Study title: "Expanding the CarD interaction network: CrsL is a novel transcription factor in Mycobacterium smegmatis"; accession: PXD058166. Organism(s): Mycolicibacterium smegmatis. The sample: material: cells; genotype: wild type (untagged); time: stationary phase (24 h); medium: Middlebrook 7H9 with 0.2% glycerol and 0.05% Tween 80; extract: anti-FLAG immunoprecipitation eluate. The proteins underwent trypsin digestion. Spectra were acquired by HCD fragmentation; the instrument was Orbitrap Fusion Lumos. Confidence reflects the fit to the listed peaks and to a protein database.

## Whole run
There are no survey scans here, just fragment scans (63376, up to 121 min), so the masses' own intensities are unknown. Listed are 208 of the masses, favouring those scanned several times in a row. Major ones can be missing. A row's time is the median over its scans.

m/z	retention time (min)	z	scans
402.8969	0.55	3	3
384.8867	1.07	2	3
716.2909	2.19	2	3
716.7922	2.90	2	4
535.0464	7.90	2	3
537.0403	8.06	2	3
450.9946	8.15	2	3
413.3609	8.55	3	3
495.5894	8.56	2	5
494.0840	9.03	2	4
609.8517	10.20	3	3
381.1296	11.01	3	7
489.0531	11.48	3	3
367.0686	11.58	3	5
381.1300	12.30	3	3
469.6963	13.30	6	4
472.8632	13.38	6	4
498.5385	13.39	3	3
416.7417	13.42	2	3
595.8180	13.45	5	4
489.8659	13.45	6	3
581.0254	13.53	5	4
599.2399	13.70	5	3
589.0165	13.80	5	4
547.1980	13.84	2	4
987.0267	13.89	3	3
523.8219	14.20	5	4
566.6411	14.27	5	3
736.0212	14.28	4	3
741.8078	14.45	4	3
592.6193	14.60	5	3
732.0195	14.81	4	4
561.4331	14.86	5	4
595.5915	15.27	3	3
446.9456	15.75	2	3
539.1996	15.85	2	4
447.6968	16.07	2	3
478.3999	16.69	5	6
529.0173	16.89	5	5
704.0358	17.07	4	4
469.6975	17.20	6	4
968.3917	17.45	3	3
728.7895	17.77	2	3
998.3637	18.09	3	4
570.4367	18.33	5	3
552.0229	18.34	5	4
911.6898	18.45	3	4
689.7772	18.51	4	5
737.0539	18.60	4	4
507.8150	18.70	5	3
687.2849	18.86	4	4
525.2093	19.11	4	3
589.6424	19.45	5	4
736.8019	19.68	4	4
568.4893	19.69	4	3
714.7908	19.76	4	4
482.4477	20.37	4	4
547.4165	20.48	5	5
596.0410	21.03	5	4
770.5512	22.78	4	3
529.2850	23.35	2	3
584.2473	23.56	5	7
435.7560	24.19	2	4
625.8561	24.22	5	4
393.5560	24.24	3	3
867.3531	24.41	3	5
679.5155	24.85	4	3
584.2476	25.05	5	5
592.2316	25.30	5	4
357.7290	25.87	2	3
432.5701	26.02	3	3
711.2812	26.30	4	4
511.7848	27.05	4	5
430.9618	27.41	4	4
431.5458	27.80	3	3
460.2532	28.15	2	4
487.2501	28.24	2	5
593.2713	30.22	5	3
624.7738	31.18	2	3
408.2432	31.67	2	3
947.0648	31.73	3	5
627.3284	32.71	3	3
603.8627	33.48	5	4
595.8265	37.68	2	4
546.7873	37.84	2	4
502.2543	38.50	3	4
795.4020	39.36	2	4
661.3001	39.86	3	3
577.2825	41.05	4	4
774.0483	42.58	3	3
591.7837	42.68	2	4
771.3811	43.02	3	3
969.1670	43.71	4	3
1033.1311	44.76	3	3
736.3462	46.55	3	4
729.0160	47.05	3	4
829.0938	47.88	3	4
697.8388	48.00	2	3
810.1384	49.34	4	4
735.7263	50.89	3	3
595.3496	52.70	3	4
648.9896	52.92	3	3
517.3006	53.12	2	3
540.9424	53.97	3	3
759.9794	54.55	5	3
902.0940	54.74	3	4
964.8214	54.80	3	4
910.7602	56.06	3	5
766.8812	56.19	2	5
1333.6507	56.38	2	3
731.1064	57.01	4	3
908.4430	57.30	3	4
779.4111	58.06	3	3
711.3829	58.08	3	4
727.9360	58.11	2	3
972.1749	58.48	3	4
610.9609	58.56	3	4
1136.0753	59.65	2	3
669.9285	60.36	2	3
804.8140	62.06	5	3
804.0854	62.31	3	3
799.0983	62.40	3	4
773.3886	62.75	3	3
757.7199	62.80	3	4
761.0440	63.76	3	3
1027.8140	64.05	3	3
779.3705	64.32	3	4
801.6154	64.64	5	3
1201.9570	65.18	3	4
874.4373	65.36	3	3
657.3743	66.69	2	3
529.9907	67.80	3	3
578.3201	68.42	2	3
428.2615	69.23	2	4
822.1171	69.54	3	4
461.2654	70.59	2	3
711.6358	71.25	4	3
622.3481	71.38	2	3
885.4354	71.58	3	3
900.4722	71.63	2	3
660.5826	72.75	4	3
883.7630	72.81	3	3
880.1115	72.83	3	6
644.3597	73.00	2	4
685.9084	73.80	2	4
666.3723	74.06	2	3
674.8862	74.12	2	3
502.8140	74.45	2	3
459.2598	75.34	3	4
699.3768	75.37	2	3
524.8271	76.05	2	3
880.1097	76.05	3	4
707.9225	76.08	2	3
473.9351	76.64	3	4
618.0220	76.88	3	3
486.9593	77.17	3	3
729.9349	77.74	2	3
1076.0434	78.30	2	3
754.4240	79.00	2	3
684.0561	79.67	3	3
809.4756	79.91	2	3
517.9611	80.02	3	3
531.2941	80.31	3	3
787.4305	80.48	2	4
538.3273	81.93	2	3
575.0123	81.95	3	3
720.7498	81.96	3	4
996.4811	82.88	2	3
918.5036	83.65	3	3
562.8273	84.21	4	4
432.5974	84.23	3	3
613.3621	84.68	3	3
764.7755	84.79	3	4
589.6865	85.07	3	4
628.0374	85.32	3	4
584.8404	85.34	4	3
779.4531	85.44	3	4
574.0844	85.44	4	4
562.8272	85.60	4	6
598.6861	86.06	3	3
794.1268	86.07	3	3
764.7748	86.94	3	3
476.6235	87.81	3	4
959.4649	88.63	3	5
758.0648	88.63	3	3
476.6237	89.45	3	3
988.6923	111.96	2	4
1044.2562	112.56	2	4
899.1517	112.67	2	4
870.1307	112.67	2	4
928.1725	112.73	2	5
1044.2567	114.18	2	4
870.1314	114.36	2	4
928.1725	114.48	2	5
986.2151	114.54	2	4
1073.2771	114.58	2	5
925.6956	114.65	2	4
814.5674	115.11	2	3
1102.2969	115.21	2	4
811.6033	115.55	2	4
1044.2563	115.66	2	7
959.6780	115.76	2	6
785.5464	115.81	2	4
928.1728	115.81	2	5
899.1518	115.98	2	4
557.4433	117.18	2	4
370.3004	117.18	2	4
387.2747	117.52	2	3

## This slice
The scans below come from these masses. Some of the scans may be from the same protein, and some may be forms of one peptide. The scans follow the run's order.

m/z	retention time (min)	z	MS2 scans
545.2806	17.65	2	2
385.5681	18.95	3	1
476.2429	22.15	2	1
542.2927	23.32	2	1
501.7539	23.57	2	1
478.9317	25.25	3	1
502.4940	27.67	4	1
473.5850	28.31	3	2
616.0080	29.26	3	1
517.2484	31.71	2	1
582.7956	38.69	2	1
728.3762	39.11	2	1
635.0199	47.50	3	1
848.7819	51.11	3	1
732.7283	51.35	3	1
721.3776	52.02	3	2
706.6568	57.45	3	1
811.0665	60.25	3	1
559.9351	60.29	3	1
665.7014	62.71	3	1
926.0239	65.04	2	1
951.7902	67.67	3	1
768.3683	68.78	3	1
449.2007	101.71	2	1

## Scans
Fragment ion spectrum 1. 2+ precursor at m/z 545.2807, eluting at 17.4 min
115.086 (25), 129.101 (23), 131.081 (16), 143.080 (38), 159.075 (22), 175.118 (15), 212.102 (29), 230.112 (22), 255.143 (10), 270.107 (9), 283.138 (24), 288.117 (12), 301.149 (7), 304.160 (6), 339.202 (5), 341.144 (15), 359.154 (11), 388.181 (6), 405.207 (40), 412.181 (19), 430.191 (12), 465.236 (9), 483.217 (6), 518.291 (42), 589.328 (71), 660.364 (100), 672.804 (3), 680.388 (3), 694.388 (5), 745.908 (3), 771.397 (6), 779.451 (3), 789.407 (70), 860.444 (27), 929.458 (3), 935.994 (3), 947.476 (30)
Annotated peaks:
- y1+ +R, 175.12
- y2+ +E, 304.16
- y3+ +T, 405.21
- y4+ +I, 518.29
- y5+ +A, 589.33
- y6+ +A, 660.36
- y7+ +E, 789.41
- y8+ +A, 860.44
- y9+ +S, 947.48
- b2+ +AA, 143.08
- b3+ +S, 230.11
- b4+ +A, 301.15
- b5+ +E, 430.19
- y3-NH3+, 388.18
- y7-H2O+, 771.40
- y9-H2O+, 929.46
- y9-H2O++, 465.24
- b3-H2O+, 212.10
- b4-H2O+, 283.14
- b5-H2O+, 412.18
- b6-H2O+, 483.22
- a2+, 115.09
- int AS-CO, 131.08
- int AS, 159.08
- int SAE-H2O, 270.11
- int SAE, 288.12
- int ASAE, 359.15
Possible peptides:
1. AASAEAAITER 99%
Protein: Glycosyl hydrolase family protein 76 (MSMEG_0740, A0QQF8)

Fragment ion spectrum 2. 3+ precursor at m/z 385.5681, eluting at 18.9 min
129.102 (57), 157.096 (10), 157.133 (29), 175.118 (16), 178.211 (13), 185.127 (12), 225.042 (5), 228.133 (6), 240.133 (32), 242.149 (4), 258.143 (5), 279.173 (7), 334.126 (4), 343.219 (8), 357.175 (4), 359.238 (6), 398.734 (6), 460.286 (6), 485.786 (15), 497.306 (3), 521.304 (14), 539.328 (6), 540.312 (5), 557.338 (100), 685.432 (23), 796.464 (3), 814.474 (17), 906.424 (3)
Annotated peaks:
- y1+ +R, 175.12
- y3+ +AL, 359.24
- y4+ +T, 460.29
- y5+ +P, 557.34
- y5++, 279.17
- y6+ +K, 685.43
- y6++, 343.22
- y7+ +E, 814.47
- y9++ +GV, 485.79
- y10++ +A, 521.30
- b2+ +LA, 185.13
- b3+ +G, 242.15
- b8++, 398.73
- y5-H2O+, 539.33
- y5-NH3+, 540.31
- a2+, 157.13
- int GV-CO, 129.10
- int GV, 157.10
- int AGV, 228.13
- int EK-H2O, 240.13
- int EK, 258.14
- int AGVE, 357.18
Possible peptides:
1. LAGVEKPTALR 99%
Protein: Glycosyl hydrolase family protein 76 (MSMEG_0740, A0QQF8)

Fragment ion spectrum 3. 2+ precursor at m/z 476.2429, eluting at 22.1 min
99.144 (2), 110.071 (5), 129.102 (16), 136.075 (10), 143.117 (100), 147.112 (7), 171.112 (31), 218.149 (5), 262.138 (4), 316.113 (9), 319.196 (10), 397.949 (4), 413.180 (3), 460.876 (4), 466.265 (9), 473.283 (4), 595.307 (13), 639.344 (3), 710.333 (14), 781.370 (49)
Annotated peaks:
- y1+ +K, 147.11
- y2+ +A, 218.15
- y3+ +T, 319.20
- y4+ +F, 466.27
- y5+ +E, 595.31
- y6+ +D, 710.33
- y7+ +A, 781.37
- b2+ +AV, 171.11
- y1-H2O+, 129.10
- a2+, 143.12
- int ADE, 316.11
Possible peptides:
1. AVADEFTAK 99%
Protein: Putative succinate-semialdehyde dehydrogenase [NADP(+)] (gabD2, A0R4Q0)

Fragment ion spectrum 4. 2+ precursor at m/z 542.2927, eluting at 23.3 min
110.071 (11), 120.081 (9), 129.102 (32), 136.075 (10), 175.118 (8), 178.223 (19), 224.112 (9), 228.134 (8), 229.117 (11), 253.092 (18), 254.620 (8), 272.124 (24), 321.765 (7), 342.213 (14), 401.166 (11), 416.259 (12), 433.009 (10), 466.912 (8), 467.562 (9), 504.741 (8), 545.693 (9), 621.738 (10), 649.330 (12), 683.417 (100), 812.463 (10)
Annotated peaks:
- y1+ +R, 175.12
- y4+ +AVA, 416.26
- y7+ +PAV, 683.42
- y7++, 342.21
- y8+ +E, 812.46
- b3+ +GDV, 272.12
- b4+ +E, 401.17
- int VE, 229.12
Possible peptides:
1. GDVEPAVAVAR 90%
Protein: Gtf3 (gtf3, Q2YHI4)

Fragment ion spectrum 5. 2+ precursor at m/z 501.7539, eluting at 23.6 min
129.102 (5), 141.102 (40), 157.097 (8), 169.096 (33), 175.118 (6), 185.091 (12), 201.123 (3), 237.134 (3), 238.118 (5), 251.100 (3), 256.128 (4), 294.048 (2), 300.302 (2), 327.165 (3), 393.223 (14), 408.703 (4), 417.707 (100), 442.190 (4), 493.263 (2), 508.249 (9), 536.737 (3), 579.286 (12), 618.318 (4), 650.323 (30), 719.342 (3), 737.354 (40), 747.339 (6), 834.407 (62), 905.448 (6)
Annotated peaks:
- y1+ +R, 175.12
- y3+ +FA, 393.22
- y4+ +D, 508.25
- y5+ +A, 579.29
- y6+ +A, 650.32
- y7+ +S, 737.35
- y8+ +P, 834.41
- y8++, 417.71
- y9+ +A, 905.45
- b2+ +PA, 169.10
- y7-H2O+, 719.34
- y8-H2O++, 408.70
- a2+, 141.10
- int PS-CO, 157.10
- int PS, 185.09
- int APS-H2O, 238.12
- int APS, 256.13
- int APSA, 327.17
- int PSAAD, 442.19
Possible peptides:
1. PAPSAADFAR 99%
Protein: Putative succinate-semialdehyde dehydrogenase [NADP(+)] (gabD2, A0R4Q0)

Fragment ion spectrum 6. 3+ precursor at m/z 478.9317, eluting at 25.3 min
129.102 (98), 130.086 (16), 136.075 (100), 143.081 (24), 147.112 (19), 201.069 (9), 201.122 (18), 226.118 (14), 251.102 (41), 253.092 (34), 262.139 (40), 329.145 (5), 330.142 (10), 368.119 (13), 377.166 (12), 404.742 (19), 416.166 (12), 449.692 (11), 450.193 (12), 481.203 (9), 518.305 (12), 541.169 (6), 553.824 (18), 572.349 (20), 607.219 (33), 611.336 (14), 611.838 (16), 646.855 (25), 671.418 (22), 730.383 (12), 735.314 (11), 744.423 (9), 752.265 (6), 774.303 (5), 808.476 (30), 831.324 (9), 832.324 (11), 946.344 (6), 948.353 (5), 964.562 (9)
Annotated peaks:
- y5+, 572.35
- y6+ +V, 671.42
- y7+ +H, 808.48
- y7++, 404.74
- y9+ +GV, 964.56
- y10++ +A, 518.31
- y11++ +A, 553.82
- y12++ +D, 611.34
- y13++ +A, 646.86
- b2+ +AA, 143.08
- b4+ +AD, 329.15
- y12++ isotope, 611.84
Possible peptides:
1. AAADAAGVHVVINAR 99%
Protein: Transferase (MSMEG_0422, A0QPJ7)

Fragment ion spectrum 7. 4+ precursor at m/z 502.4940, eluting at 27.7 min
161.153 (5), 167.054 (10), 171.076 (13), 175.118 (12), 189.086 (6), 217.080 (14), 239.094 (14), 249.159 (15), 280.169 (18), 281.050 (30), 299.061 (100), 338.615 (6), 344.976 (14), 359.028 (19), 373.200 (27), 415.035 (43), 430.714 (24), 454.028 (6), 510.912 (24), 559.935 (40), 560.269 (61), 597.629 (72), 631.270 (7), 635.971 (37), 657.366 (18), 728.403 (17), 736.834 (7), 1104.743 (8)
Annotated peaks:
- y1+ +R, 175.12
- y4++ +RVE, 280.17
- y6++ +AD, 373.20
- y7++ +D, 430.71
- y11++, 631.27
- y13+++ +LR, 510.91
- y14+++ +F, 559.94
- y15+++ +L, 597.63
- y16+++ +D, 635.97
- b2+ +TD, 217.08
- b6-H2O+, 728.40
- a2+, 189.09
- y14+++ isotope, 560.27
Possible peptides:
1. TDLFLRNDGDDADRVER 99%
Protein: Transferase (MSMEG_0422, A0QPJ7)

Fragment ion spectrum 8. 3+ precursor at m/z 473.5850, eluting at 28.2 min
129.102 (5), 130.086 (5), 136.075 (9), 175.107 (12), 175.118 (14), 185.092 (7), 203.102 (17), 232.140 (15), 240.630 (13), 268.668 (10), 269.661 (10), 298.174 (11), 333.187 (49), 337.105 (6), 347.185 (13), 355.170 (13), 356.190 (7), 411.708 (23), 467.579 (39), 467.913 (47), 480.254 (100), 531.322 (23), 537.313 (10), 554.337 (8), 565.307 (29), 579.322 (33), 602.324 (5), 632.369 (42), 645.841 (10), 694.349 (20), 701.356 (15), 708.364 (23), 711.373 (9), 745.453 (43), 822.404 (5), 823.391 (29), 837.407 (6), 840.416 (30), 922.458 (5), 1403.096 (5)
Annotated peaks:
- y1+ +R, 175.12
- y2+ +G, 232.14
- y3+ +T, 333.19
- y4+ +F, 480.25
- y4++, 240.63
- y5+ +V, 579.32
- y6+ +E, 708.36
- y7+ +E, 837.41
- y10++ +RPI, 602.32
- y11++ +S, 645.84
- b6+, 711.37
- b6++, 356.19
- b7+ +E, 840.42
- b3-NH3+, 355.17
- b5-NH3+, 565.31
- b6-NH3+, 694.35
- b6-H2O++, 347.19
- b7-H2O+, 822.40
- b7-NH3+, 823.39
- b7-H2O++, 411.71
- b8-NH3+, 922.46
- parent-H2O+++, 467.58
- parent-H2O+++ isotope, 467.91
Possible peptides:
1. QSRPIEEVFTGR 99%
Protein: Putative succinate-semialdehyde dehydrogenase [NADP(+)] (gabD2, A0R4Q0)

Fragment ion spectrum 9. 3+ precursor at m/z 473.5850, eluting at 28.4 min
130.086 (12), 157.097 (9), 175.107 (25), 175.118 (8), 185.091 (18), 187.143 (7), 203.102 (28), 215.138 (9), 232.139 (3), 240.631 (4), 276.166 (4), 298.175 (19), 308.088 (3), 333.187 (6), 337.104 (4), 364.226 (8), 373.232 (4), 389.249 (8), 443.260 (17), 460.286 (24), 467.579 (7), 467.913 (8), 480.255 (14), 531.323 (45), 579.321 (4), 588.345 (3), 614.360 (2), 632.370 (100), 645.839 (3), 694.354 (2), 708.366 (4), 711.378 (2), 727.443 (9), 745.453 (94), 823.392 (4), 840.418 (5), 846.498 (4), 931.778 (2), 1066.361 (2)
The same precursor as scan 8 and at about the same time. The peaks in common include scan 8's y1+, y2+, y3+, y4+, y4++, y5+, y6+ and y11++.
Annotated peaks:
- y1+ +R, 175.12
- y2+ +G, 232.14
- y3+ +T, 333.19
- y4+ +F, 480.26
- y4++, 240.63
- y5+ +V, 579.32
- y6+ +E, 708.37
- y11++, 645.84
- b6+, 711.38
- b7+ +E, 840.42
- b6-NH3+, 694.35
- b7-NH3+, 823.39
- parent-H2O+++, 467.58
- parent-H2O+++ isotope, 467.91
Possible peptides:
1. QSRPIEEVFTGR 90%
Protein: Putative succinate-semialdehyde dehydrogenase [NADP(+)] (gabD2, A0R4Q0)
Likely also present: TTLTAALTR (2+, m/z 474.28): b2+ 203.10, y2+ 276.17, y3+ 389.25, y4+ 460.29, y5+ 531.32, y6+ 632.37, y7+ 745.45, y8+ 846.50

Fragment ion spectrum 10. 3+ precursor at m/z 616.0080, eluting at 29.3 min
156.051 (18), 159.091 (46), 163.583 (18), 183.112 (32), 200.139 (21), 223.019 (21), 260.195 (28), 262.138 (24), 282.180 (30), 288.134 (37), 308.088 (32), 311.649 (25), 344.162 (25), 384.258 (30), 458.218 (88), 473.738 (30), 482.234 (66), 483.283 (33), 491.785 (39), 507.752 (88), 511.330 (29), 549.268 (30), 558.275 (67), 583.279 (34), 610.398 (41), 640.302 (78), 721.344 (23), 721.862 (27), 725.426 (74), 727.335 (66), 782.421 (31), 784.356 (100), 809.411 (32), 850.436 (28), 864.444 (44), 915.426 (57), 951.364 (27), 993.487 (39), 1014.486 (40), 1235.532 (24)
Annotated peaks:
- y2+ +IK, 260.20
- y8+, 864.44
- y9+ +E, 993.49
- b5+, 511.33
- b6+ +V, 610.40
- b7+ +D, 725.43
- b9++ +KE, 491.79
Possible peptides:
1. RLVAAVDKEMTTDGVIK 90%
Protein: Glycosyl hydrolase family protein 76 (MSMEG_0740, A0QQF8)
Likely also present: THRYEVEVTWTGNTGSGTSGYR (4+, m/z 615.29): y4+ 482.23, b4+ 558.28, y5+ 583.28, y6+ 640.30, y7+ 727.34, y8+ 784.36, b7+ 915.43

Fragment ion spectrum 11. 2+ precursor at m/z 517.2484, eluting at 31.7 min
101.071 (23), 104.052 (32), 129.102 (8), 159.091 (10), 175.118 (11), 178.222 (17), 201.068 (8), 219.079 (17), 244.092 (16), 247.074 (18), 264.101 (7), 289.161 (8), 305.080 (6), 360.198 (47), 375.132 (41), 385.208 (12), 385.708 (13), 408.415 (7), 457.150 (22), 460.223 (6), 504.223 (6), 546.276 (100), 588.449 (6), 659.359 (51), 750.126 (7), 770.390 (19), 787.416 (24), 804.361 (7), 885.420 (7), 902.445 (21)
Annotated peaks:
- y1+ +R, 175.12
- y2+ +N, 289.16
- y3+ +A, 360.20
- y4+ +W, 546.28
- y5+ +L, 659.36
- y6+ +Q, 787.42
- y7+ +D, 902.45
- b2+ +MD, 247.07
- b3+ +Q, 375.13
- y6-NH3+, 770.39
- y7-NH3+, 885.42
- a2+, 219.08
- int DQ, 244.09
- Imm-Q, 101.07
- Imm-M, 104.05
- Imm-W, 159.09
Possible peptides:
1. MDQLWANR 99%
Protein: Glycosyl hydrolase family protein 76 (MSMEG_0740, A0QQF8)

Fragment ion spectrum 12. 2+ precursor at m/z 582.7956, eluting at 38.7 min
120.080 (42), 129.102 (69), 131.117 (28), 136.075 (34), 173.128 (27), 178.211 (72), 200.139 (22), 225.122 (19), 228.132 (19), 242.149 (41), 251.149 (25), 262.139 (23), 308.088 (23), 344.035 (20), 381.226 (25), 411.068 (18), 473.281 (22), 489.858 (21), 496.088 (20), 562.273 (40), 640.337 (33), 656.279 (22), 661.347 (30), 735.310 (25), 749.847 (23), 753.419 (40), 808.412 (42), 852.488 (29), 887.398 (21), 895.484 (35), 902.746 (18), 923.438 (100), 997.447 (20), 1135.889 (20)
Annotated peaks:
- y4+, 562.27
- y5+ +V, 661.35
- y6+ +F, 808.41
- y7+ +D, 923.44
- b2+ +LQ, 242.15
- b2-NH3+, 225.12
- Imm-F, 120.08
Possible peptides:
1. LQDFVNLC[Carbamidomethyl]R 95%
Protein: Gtf3 (gtf3, Q2YHI4)

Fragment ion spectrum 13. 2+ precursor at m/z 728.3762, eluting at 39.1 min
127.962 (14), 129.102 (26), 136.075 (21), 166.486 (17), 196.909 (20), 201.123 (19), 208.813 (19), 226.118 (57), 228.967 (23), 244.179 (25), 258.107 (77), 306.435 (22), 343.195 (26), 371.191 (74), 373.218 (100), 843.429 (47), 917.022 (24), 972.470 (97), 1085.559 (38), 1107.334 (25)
Annotated peaks:
- y3+ +PTR, 373.22
- y7+, 843.43
- y8+ +E, 972.47
- y9+ +I, 1085.56
- b3+ +AAD, 258.11
- b4+ +L, 371.19
- a4+, 343.20
Possible peptides:
1. AADLIEQNLDPTR 90%
Protein: Gtf3 (gtf3, Q2YHI4)

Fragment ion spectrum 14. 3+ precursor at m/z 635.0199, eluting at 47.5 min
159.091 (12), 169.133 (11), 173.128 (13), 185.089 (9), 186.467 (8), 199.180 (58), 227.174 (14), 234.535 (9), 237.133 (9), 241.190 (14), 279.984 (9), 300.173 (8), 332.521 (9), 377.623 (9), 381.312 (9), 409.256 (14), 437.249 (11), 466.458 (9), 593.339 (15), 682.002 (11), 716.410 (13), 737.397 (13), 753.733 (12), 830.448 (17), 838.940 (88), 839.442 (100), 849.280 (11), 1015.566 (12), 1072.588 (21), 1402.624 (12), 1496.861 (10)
Annotated peaks:
- y6+, 716.41
- y7+ +N, 830.45
- y9+ +GK, 1015.57
- y10+ +G, 1072.59
- y11++ +L, 593.34
- y16++, 838.94
- b2+ +LI, 227.17
- a2+, 199.18
- y16++ isotope, 839.44
Possible peptides:
1. LIGFSAELGGKNPMIVTR 90%
Protein: Putative succinate-semialdehyde dehydrogenase [NADP(+)] (gabD2, A0R4Q0)

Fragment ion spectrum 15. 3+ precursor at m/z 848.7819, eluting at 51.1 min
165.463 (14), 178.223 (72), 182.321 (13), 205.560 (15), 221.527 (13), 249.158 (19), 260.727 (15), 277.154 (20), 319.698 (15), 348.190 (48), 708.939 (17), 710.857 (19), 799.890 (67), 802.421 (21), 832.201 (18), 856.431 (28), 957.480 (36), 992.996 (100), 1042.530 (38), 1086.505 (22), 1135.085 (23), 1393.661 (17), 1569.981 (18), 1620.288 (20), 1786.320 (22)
Annotated peaks:
- y15++, 799.89
- y16++ +L, 856.43
- y18++ +TT, 957.48
- y19++ +A, 993.00
- y20++ +V, 1042.53
- b2+ +YL, 277.15
- b3+ +A, 348.19
- a2+, 249.16
Possible peptides:
1. YLALVATTLPGETPEDIAARDTAR 90%
Protein: Glycosyl hydrolase family protein 76 (MSMEG_0740, A0QQF8)

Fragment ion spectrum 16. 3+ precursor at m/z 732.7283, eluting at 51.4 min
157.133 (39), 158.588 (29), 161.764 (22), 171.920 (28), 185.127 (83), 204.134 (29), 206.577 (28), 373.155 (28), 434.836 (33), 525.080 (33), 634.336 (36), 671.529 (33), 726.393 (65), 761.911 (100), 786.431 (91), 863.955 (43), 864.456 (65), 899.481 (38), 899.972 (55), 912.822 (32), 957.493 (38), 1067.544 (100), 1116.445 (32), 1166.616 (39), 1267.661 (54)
Annotated peaks:
- y2+ +GK, 204.13
- y8+, 786.43
- y11+ +GSH, 1067.54
- y12+ +V, 1166.62
- y13+ +T, 1267.66
- y13++, 634.34
- y15++ +AL, 726.39
- y16++ +A, 761.91
- y18++ +GF, 863.96
- y19++ +A, 899.48
- b2+ +LA, 185.13
- a2+, 157.13
- y18++ isotope, 864.46
Possible peptides:
1. LAVDAGFAALTVGSHPVADSIGK 90%
Protein: Transferase (MSMEG_0422, A0QPJ7)

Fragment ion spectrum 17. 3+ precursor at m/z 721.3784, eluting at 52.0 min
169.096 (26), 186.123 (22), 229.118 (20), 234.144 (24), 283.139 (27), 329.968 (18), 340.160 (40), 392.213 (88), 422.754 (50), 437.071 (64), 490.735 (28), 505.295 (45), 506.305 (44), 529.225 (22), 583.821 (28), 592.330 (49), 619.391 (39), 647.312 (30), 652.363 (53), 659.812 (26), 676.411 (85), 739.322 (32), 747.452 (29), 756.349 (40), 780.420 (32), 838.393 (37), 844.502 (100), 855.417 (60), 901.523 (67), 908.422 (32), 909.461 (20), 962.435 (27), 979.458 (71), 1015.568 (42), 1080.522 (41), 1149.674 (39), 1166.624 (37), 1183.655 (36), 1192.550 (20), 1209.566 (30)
Annotated peaks:
- y4+, 506.31
- y5+ +I, 619.39
- y6+ +G, 676.41
- y7+ +A, 747.45
- y8+ +P, 844.50
- y8++, 422.75
- y9+ +G, 901.52
- y10+ +N, 1015.57
- y12+ +PA, 1183.66
- y12++, 592.33
- b5+, 647.31
- b7+ +FN, 908.42
- b8+ +A, 979.46
- b12++, 659.81
- y12-NH3+, 1166.62
- y12-NH3++, 583.82
- b8-NH3+, 962.44
- int AP, 169.10
- int NAP, 283.14
- int PANG, 340.16
Possible peptides:
1. KQDQFFNAPANGPAGIFLAR 99%
Protein: Glycosyl hydrolase family protein 76 (MSMEG_0740, A0QQF8)
Likely also present: LGEDNINVVEGNEQFISASK (3+, m/z 721.69): y2+ 234.14, y4+ 392.21, y5+ 505.30, b5+ 529.23, y6+ 652.36, b7+ 756.35, y7+ 780.42, b8+ 855.42, y8+ 909.46, y10+ 1080.52, y11+ 1209.57

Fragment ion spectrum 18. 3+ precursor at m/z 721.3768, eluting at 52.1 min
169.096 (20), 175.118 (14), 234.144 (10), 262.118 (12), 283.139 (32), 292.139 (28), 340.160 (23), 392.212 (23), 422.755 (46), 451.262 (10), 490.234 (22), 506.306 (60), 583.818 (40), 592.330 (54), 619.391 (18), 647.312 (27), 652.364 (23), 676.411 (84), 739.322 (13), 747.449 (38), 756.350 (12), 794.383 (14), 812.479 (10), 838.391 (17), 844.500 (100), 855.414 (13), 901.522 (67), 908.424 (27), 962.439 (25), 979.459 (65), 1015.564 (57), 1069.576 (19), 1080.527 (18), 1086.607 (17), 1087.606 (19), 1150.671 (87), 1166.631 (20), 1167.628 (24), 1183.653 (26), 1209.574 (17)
The same precursor as scan 17 and at about the same time. Shared peaks include that scan's y6+, y7+, y8+, y8++, y9+, y10+, y12+ and y12++.
Annotated peaks:
- y1+ +R, 175.12
- y4+ +FLA, 506.31
- y5+ +I, 619.39
- y6+ +G, 676.41
- y7+ +A, 747.45
- y8+ +P, 844.50
- y8++, 422.76
- y9+ +G, 901.52
- y9++, 451.26
- y10+ +N, 1015.56
- y11+ +A, 1086.61
- y12+ +P, 1183.65
- y12++, 592.33
- b5+, 647.31
- b6+ +F, 794.38
- b7+ +N, 908.42
- b8+ +A, 979.46
- b8++, 490.23
- y11-NH3+, 1069.58
- y12-NH3+, 1166.63
- y12-NH3++, 583.82
- b8-NH3+, 962.44
- int AP, 169.10
- int FN, 262.12
- int NAP, 283.14
- int PANG, 340.16
- y11+ isotope, 1087.61
- y12-NH3+ isotope, 1167.63
Possible peptides:
1. KQDQFFNAPANGPAGIFLAR 99%
Protein: Glycosyl hydrolase family protein 76 (MSMEG_0740, A0QQF8)
Likely also present: LGEDNINVVEGNEQFISASK (3+, m/z 721.69): y2+ 234.14, y4+ 392.21, y6+ 652.36, b7+ 756.35, b8+ 855.41, y10+ 1080.53, y11+ 1209.57

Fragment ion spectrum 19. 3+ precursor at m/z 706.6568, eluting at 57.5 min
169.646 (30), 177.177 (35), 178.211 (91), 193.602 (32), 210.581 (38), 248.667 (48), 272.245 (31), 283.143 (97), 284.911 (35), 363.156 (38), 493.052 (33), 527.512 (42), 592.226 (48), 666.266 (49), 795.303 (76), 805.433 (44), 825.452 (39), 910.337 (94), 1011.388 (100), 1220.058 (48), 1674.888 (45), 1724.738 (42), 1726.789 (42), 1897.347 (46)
Annotated peaks:
- y5+, 666.27
- y6+ +E, 795.30
- y7+ +D, 910.34
- y8+ +T, 1011.39
- a2+, 283.14
Possible peptides:
1. FYEPTVLTGVTDEMEC[Carbamidomethyl]AR 60%
Protein: Putative succinate-semialdehyde dehydrogenase [NADP(+)] (gabD2, A0R4Q0), if the peptide is right

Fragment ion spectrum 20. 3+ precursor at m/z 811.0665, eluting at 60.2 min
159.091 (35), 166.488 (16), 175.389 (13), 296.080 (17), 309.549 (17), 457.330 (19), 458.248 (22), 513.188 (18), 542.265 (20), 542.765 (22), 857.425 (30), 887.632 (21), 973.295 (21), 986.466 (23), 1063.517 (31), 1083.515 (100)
Annotated peaks:
- y3+ +PWR, 458.25
- y8+, 857.43
- y9+ +E, 986.47
- y10+ +P, 1083.52
- y10++, 542.27
- b9+, 1063.52
- int PEDGGG, 513.19
- Imm-W, 159.09
- y10++ isotope, 542.77
Possible peptides:
1. KLC[Carbamidomethyl]DQFVTAWVPEDGGGIPWR 90%
Protein: Glycosyl hydrolase family protein 76 (MSMEG_0740, A0QQF8)

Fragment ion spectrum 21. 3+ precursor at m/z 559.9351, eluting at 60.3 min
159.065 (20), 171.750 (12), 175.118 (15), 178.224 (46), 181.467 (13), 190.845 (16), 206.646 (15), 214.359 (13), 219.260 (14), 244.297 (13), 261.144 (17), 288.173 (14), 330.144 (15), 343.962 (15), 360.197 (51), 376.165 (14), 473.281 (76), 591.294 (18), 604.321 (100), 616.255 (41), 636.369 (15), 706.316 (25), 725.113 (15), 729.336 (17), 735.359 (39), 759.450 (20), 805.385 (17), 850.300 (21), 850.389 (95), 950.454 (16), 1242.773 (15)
Annotated peaks:
- y1+ +R, 175.12
- y3+ +NA, 360.20
- y4+ +L, 473.28
- y5+ +M, 604.32
- y6+ +M, 735.36
- y7+ +D, 850.39
- b6+, 616.26
- b7+ +I, 729.34
Possible peptides:
1. SAAQEEIVDMMLNAR 99%
Protein: Putative succinate-semialdehyde dehydrogenase [NADP(+)] (gabD2, A0R4Q0)

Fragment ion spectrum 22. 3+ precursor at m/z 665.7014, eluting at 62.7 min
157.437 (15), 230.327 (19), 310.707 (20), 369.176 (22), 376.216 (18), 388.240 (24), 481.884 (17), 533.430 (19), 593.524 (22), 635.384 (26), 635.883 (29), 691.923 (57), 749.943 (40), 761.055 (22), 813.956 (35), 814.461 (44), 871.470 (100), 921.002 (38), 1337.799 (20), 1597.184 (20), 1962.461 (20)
Annotated peaks:
- y3+ +GRR, 388.24
- y12++, 635.38
- y13++ +L, 691.92
- y15++ +ED, 813.96
- y16++ +D, 871.47
- y17++ +V, 921.00
- b4+, 369.18
- y12++ isotope, 635.88
- y15++ isotope, 814.46
Possible peptides:
1. GPVDEDLVLGVTLIADGRR 90%
Protein: Carboxylesterase Culp6 homolog (MSMEG_6394, A0R619)

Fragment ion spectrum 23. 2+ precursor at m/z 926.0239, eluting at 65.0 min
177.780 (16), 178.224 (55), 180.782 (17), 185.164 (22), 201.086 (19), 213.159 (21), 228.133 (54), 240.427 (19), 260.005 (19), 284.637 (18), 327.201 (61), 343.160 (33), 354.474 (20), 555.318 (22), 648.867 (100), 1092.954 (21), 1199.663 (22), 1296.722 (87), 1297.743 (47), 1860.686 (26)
Annotated peaks:
- y11+, 1199.66
- y12+ +P, 1296.72
- y12++, 648.87
- b2+ +VL, 213.16
- b3+ +N, 327.20
- a2+, 185.16
- int LN, 228.13
- int NLD, 343.16
Possible peptides:
1. VLNLDPPLGISGTLWQK 90%
Protein: Putative succinate-semialdehyde dehydrogenase [NADP(+)] (gabD2, A0R4Q0)

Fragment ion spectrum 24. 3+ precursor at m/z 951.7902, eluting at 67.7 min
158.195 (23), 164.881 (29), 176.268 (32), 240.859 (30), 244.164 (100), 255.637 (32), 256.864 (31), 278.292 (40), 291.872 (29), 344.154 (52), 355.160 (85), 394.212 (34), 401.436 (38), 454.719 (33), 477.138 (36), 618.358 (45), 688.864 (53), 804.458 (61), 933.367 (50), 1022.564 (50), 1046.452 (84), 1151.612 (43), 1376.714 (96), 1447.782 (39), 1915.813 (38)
Annotated peaks:
- y2+ +PK, 244.16
- y5+ +FNL, 618.36
- y7+ +SV, 804.46
- y9+ +AF, 1022.56
- y12+ +PEQ, 1376.71
- y12++, 688.86
- b3+ +TNQ, 344.15
- b9+, 933.37
- b10+ +L, 1046.45
- int PEQ, 355.16
Possible peptides:
1. TNQIC[Carbamidomethyl]GSGDLIC[Carbamidomethyl]SAPEQAFSVFNLPK 90%
Protein: Carboxylesterase Culp6 homolog (MSMEG_6394, A0R619)

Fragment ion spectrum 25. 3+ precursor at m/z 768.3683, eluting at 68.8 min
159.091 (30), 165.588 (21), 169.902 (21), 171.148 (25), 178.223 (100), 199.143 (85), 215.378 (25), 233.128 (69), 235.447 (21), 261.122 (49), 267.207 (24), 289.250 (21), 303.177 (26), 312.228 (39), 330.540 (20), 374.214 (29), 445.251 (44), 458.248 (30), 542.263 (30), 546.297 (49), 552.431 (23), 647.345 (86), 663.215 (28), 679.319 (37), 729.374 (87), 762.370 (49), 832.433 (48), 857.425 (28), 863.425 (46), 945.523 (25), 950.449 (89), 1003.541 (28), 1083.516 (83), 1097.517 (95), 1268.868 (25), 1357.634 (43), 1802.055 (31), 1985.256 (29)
Relative to scan 20, this peptide measures about 128.09 Da lighter. The peaks in common include that scan's y3+, y8+, y10+ and y10++.
Annotated peaks:
- y3+ +PWR, 458.25
- y8+, 857.43
- y10+ +PE, 1083.52
- y10++, 542.26
- parent-H2O+++, 762.37
- Imm-W, 159.09
Possible peptides:
1. LC[Carbamidomethyl]DQFVTAWVPEDGGGIPWR 60%
Protein: Glycosyl hydrolase family protein 76 (MSMEG_0740, A0QQF8), if the peptide is right
Likely also present: VVIFGAGMGLPYFSTDTTAAQR (3+, m/z 768.06): b2+ 199.14, y2+ 303.18, b3+ 312.23, y3+ 374.21, y4+ 445.25, y5+ 546.30, y6+ 647.35, b9+ 832.43, y8+ 863.43, b10+ 945.52, y9+ 950.45, y10+ 1097.52, y12+ 1357.63

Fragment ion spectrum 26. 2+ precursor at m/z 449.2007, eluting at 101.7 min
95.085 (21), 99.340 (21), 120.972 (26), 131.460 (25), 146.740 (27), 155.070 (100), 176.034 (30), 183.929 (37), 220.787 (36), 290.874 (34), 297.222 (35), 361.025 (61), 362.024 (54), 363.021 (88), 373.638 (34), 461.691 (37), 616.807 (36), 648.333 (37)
Annotated peaks: no ion series assigned
Possible peptides: unidentified

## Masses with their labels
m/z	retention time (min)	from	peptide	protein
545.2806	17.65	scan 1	AASAEAAITER	Glycosyl hydrolase family protein 76 (A0QQF8)
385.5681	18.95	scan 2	LAGVEKPTALR	Glycosyl hydrolase family protein 76 (A0QQF8)
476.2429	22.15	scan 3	AVADEFTAK	gabD2
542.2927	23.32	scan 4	GDVEPAVAVAR	gtf3
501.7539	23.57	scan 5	PAPSAADFAR	gabD2
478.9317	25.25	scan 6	AAADAAGVHVVINAR	Transferase (A0QPJ7)
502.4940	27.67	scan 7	TDLFLRNDGDDADRVER	Transferase (A0QPJ7)
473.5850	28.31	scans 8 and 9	QSRPIEEVFTGR	gabD2
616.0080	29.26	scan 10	RLVAAVDKEMTTDGVIK	Glycosyl hydrolase family protein 76 (A0QQF8)
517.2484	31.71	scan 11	MDQLWANR	Glycosyl hydrolase family protein 76 (A0QQF8)
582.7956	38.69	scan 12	LQDFVNLC[Carbamidomethyl]R	gtf3
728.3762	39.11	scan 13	AADLIEQNLDPTR	gtf3
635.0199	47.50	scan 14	LIGFSAELGGKNPMIVTR	gabD2
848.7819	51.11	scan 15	YLALVATTLPGETPEDIAARDTAR	Glycosyl hydrolase family protein 76 (A0QQF8)
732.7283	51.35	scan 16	LAVDAGFAALTVGSHPVADSIGK	Transferase (A0QPJ7)
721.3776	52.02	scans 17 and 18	KQDQFFNAPANGPAGIFLAR	Glycosyl hydrolase family protein 76 (A0QQF8)
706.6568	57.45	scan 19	FYEPTVLTGVTDEMEC[Carbamidomethyl]AR (uncertain)	gabD2, if the peptide is right
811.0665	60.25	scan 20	KLC[Carbamidomethyl]DQFVTAWVPEDGGGIPWR	Glycosyl hydrolase family protein 76 (A0QQF8)
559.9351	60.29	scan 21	SAAQEEIVDMMLNAR	gabD2
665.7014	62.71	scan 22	GPVDEDLVLGVTLIADGRR	MSMEG_6394
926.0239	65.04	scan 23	VLNLDPPLGISGTLWQK	gabD2
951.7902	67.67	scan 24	TNQIC[Carbamidomethyl]GSGDLIC[Carbamidomethyl]SAPEQAFSVFNLPK	MSMEG_6394
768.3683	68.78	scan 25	LC[Carbamidomethyl]DQFVTAWVPEDGGGIPWR (uncertain)	Glycosyl hydrolase family protein 76 (A0QQF8), if the peptide is right
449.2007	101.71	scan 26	no label	-

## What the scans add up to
- Scans 1, 2, 10, 11, 15, 17, 18 and 20: 7 peptides of Glycosyl hydrolase family protein 76 (MSMEG_0740, A0QQF8). These scans cover residues 1-19, 113-164, 234-250 and 267-290 of its 393 residues. Scan 25 may belong here too.
- Scans 3, 5, 8, 9, 14, 21 and 23: 6 peptides of Putative succinate-semialdehyde dehydrogenase [NADP(+)] (gabD2, A0R4Q0). These scans cover residues 2-11, 25-36, 102-116, 248-265, 299-307 and 486-502 of its 517 residues. Scan 19 may belong here too.
- Scans 4, 12 and 13: 3 peptides of Gtf3 (gtf3, Q2YHI4). These scans cover residues 12-22, 78-86 and 408-420 of its 422 residues.
- Scans 6, 7 and 16: 3 peptides of Transferase (MSMEG_0422, A0QPJ7). These scans cover residues 39-61 and 142-173 of its 255 residues.
- Scans 22 and 24: 2 peptides of Carboxylesterase Culp6 homolog (MSMEG_6394, A0R619). These scans cover residues 194-212 and 261-286 of its 337 residues.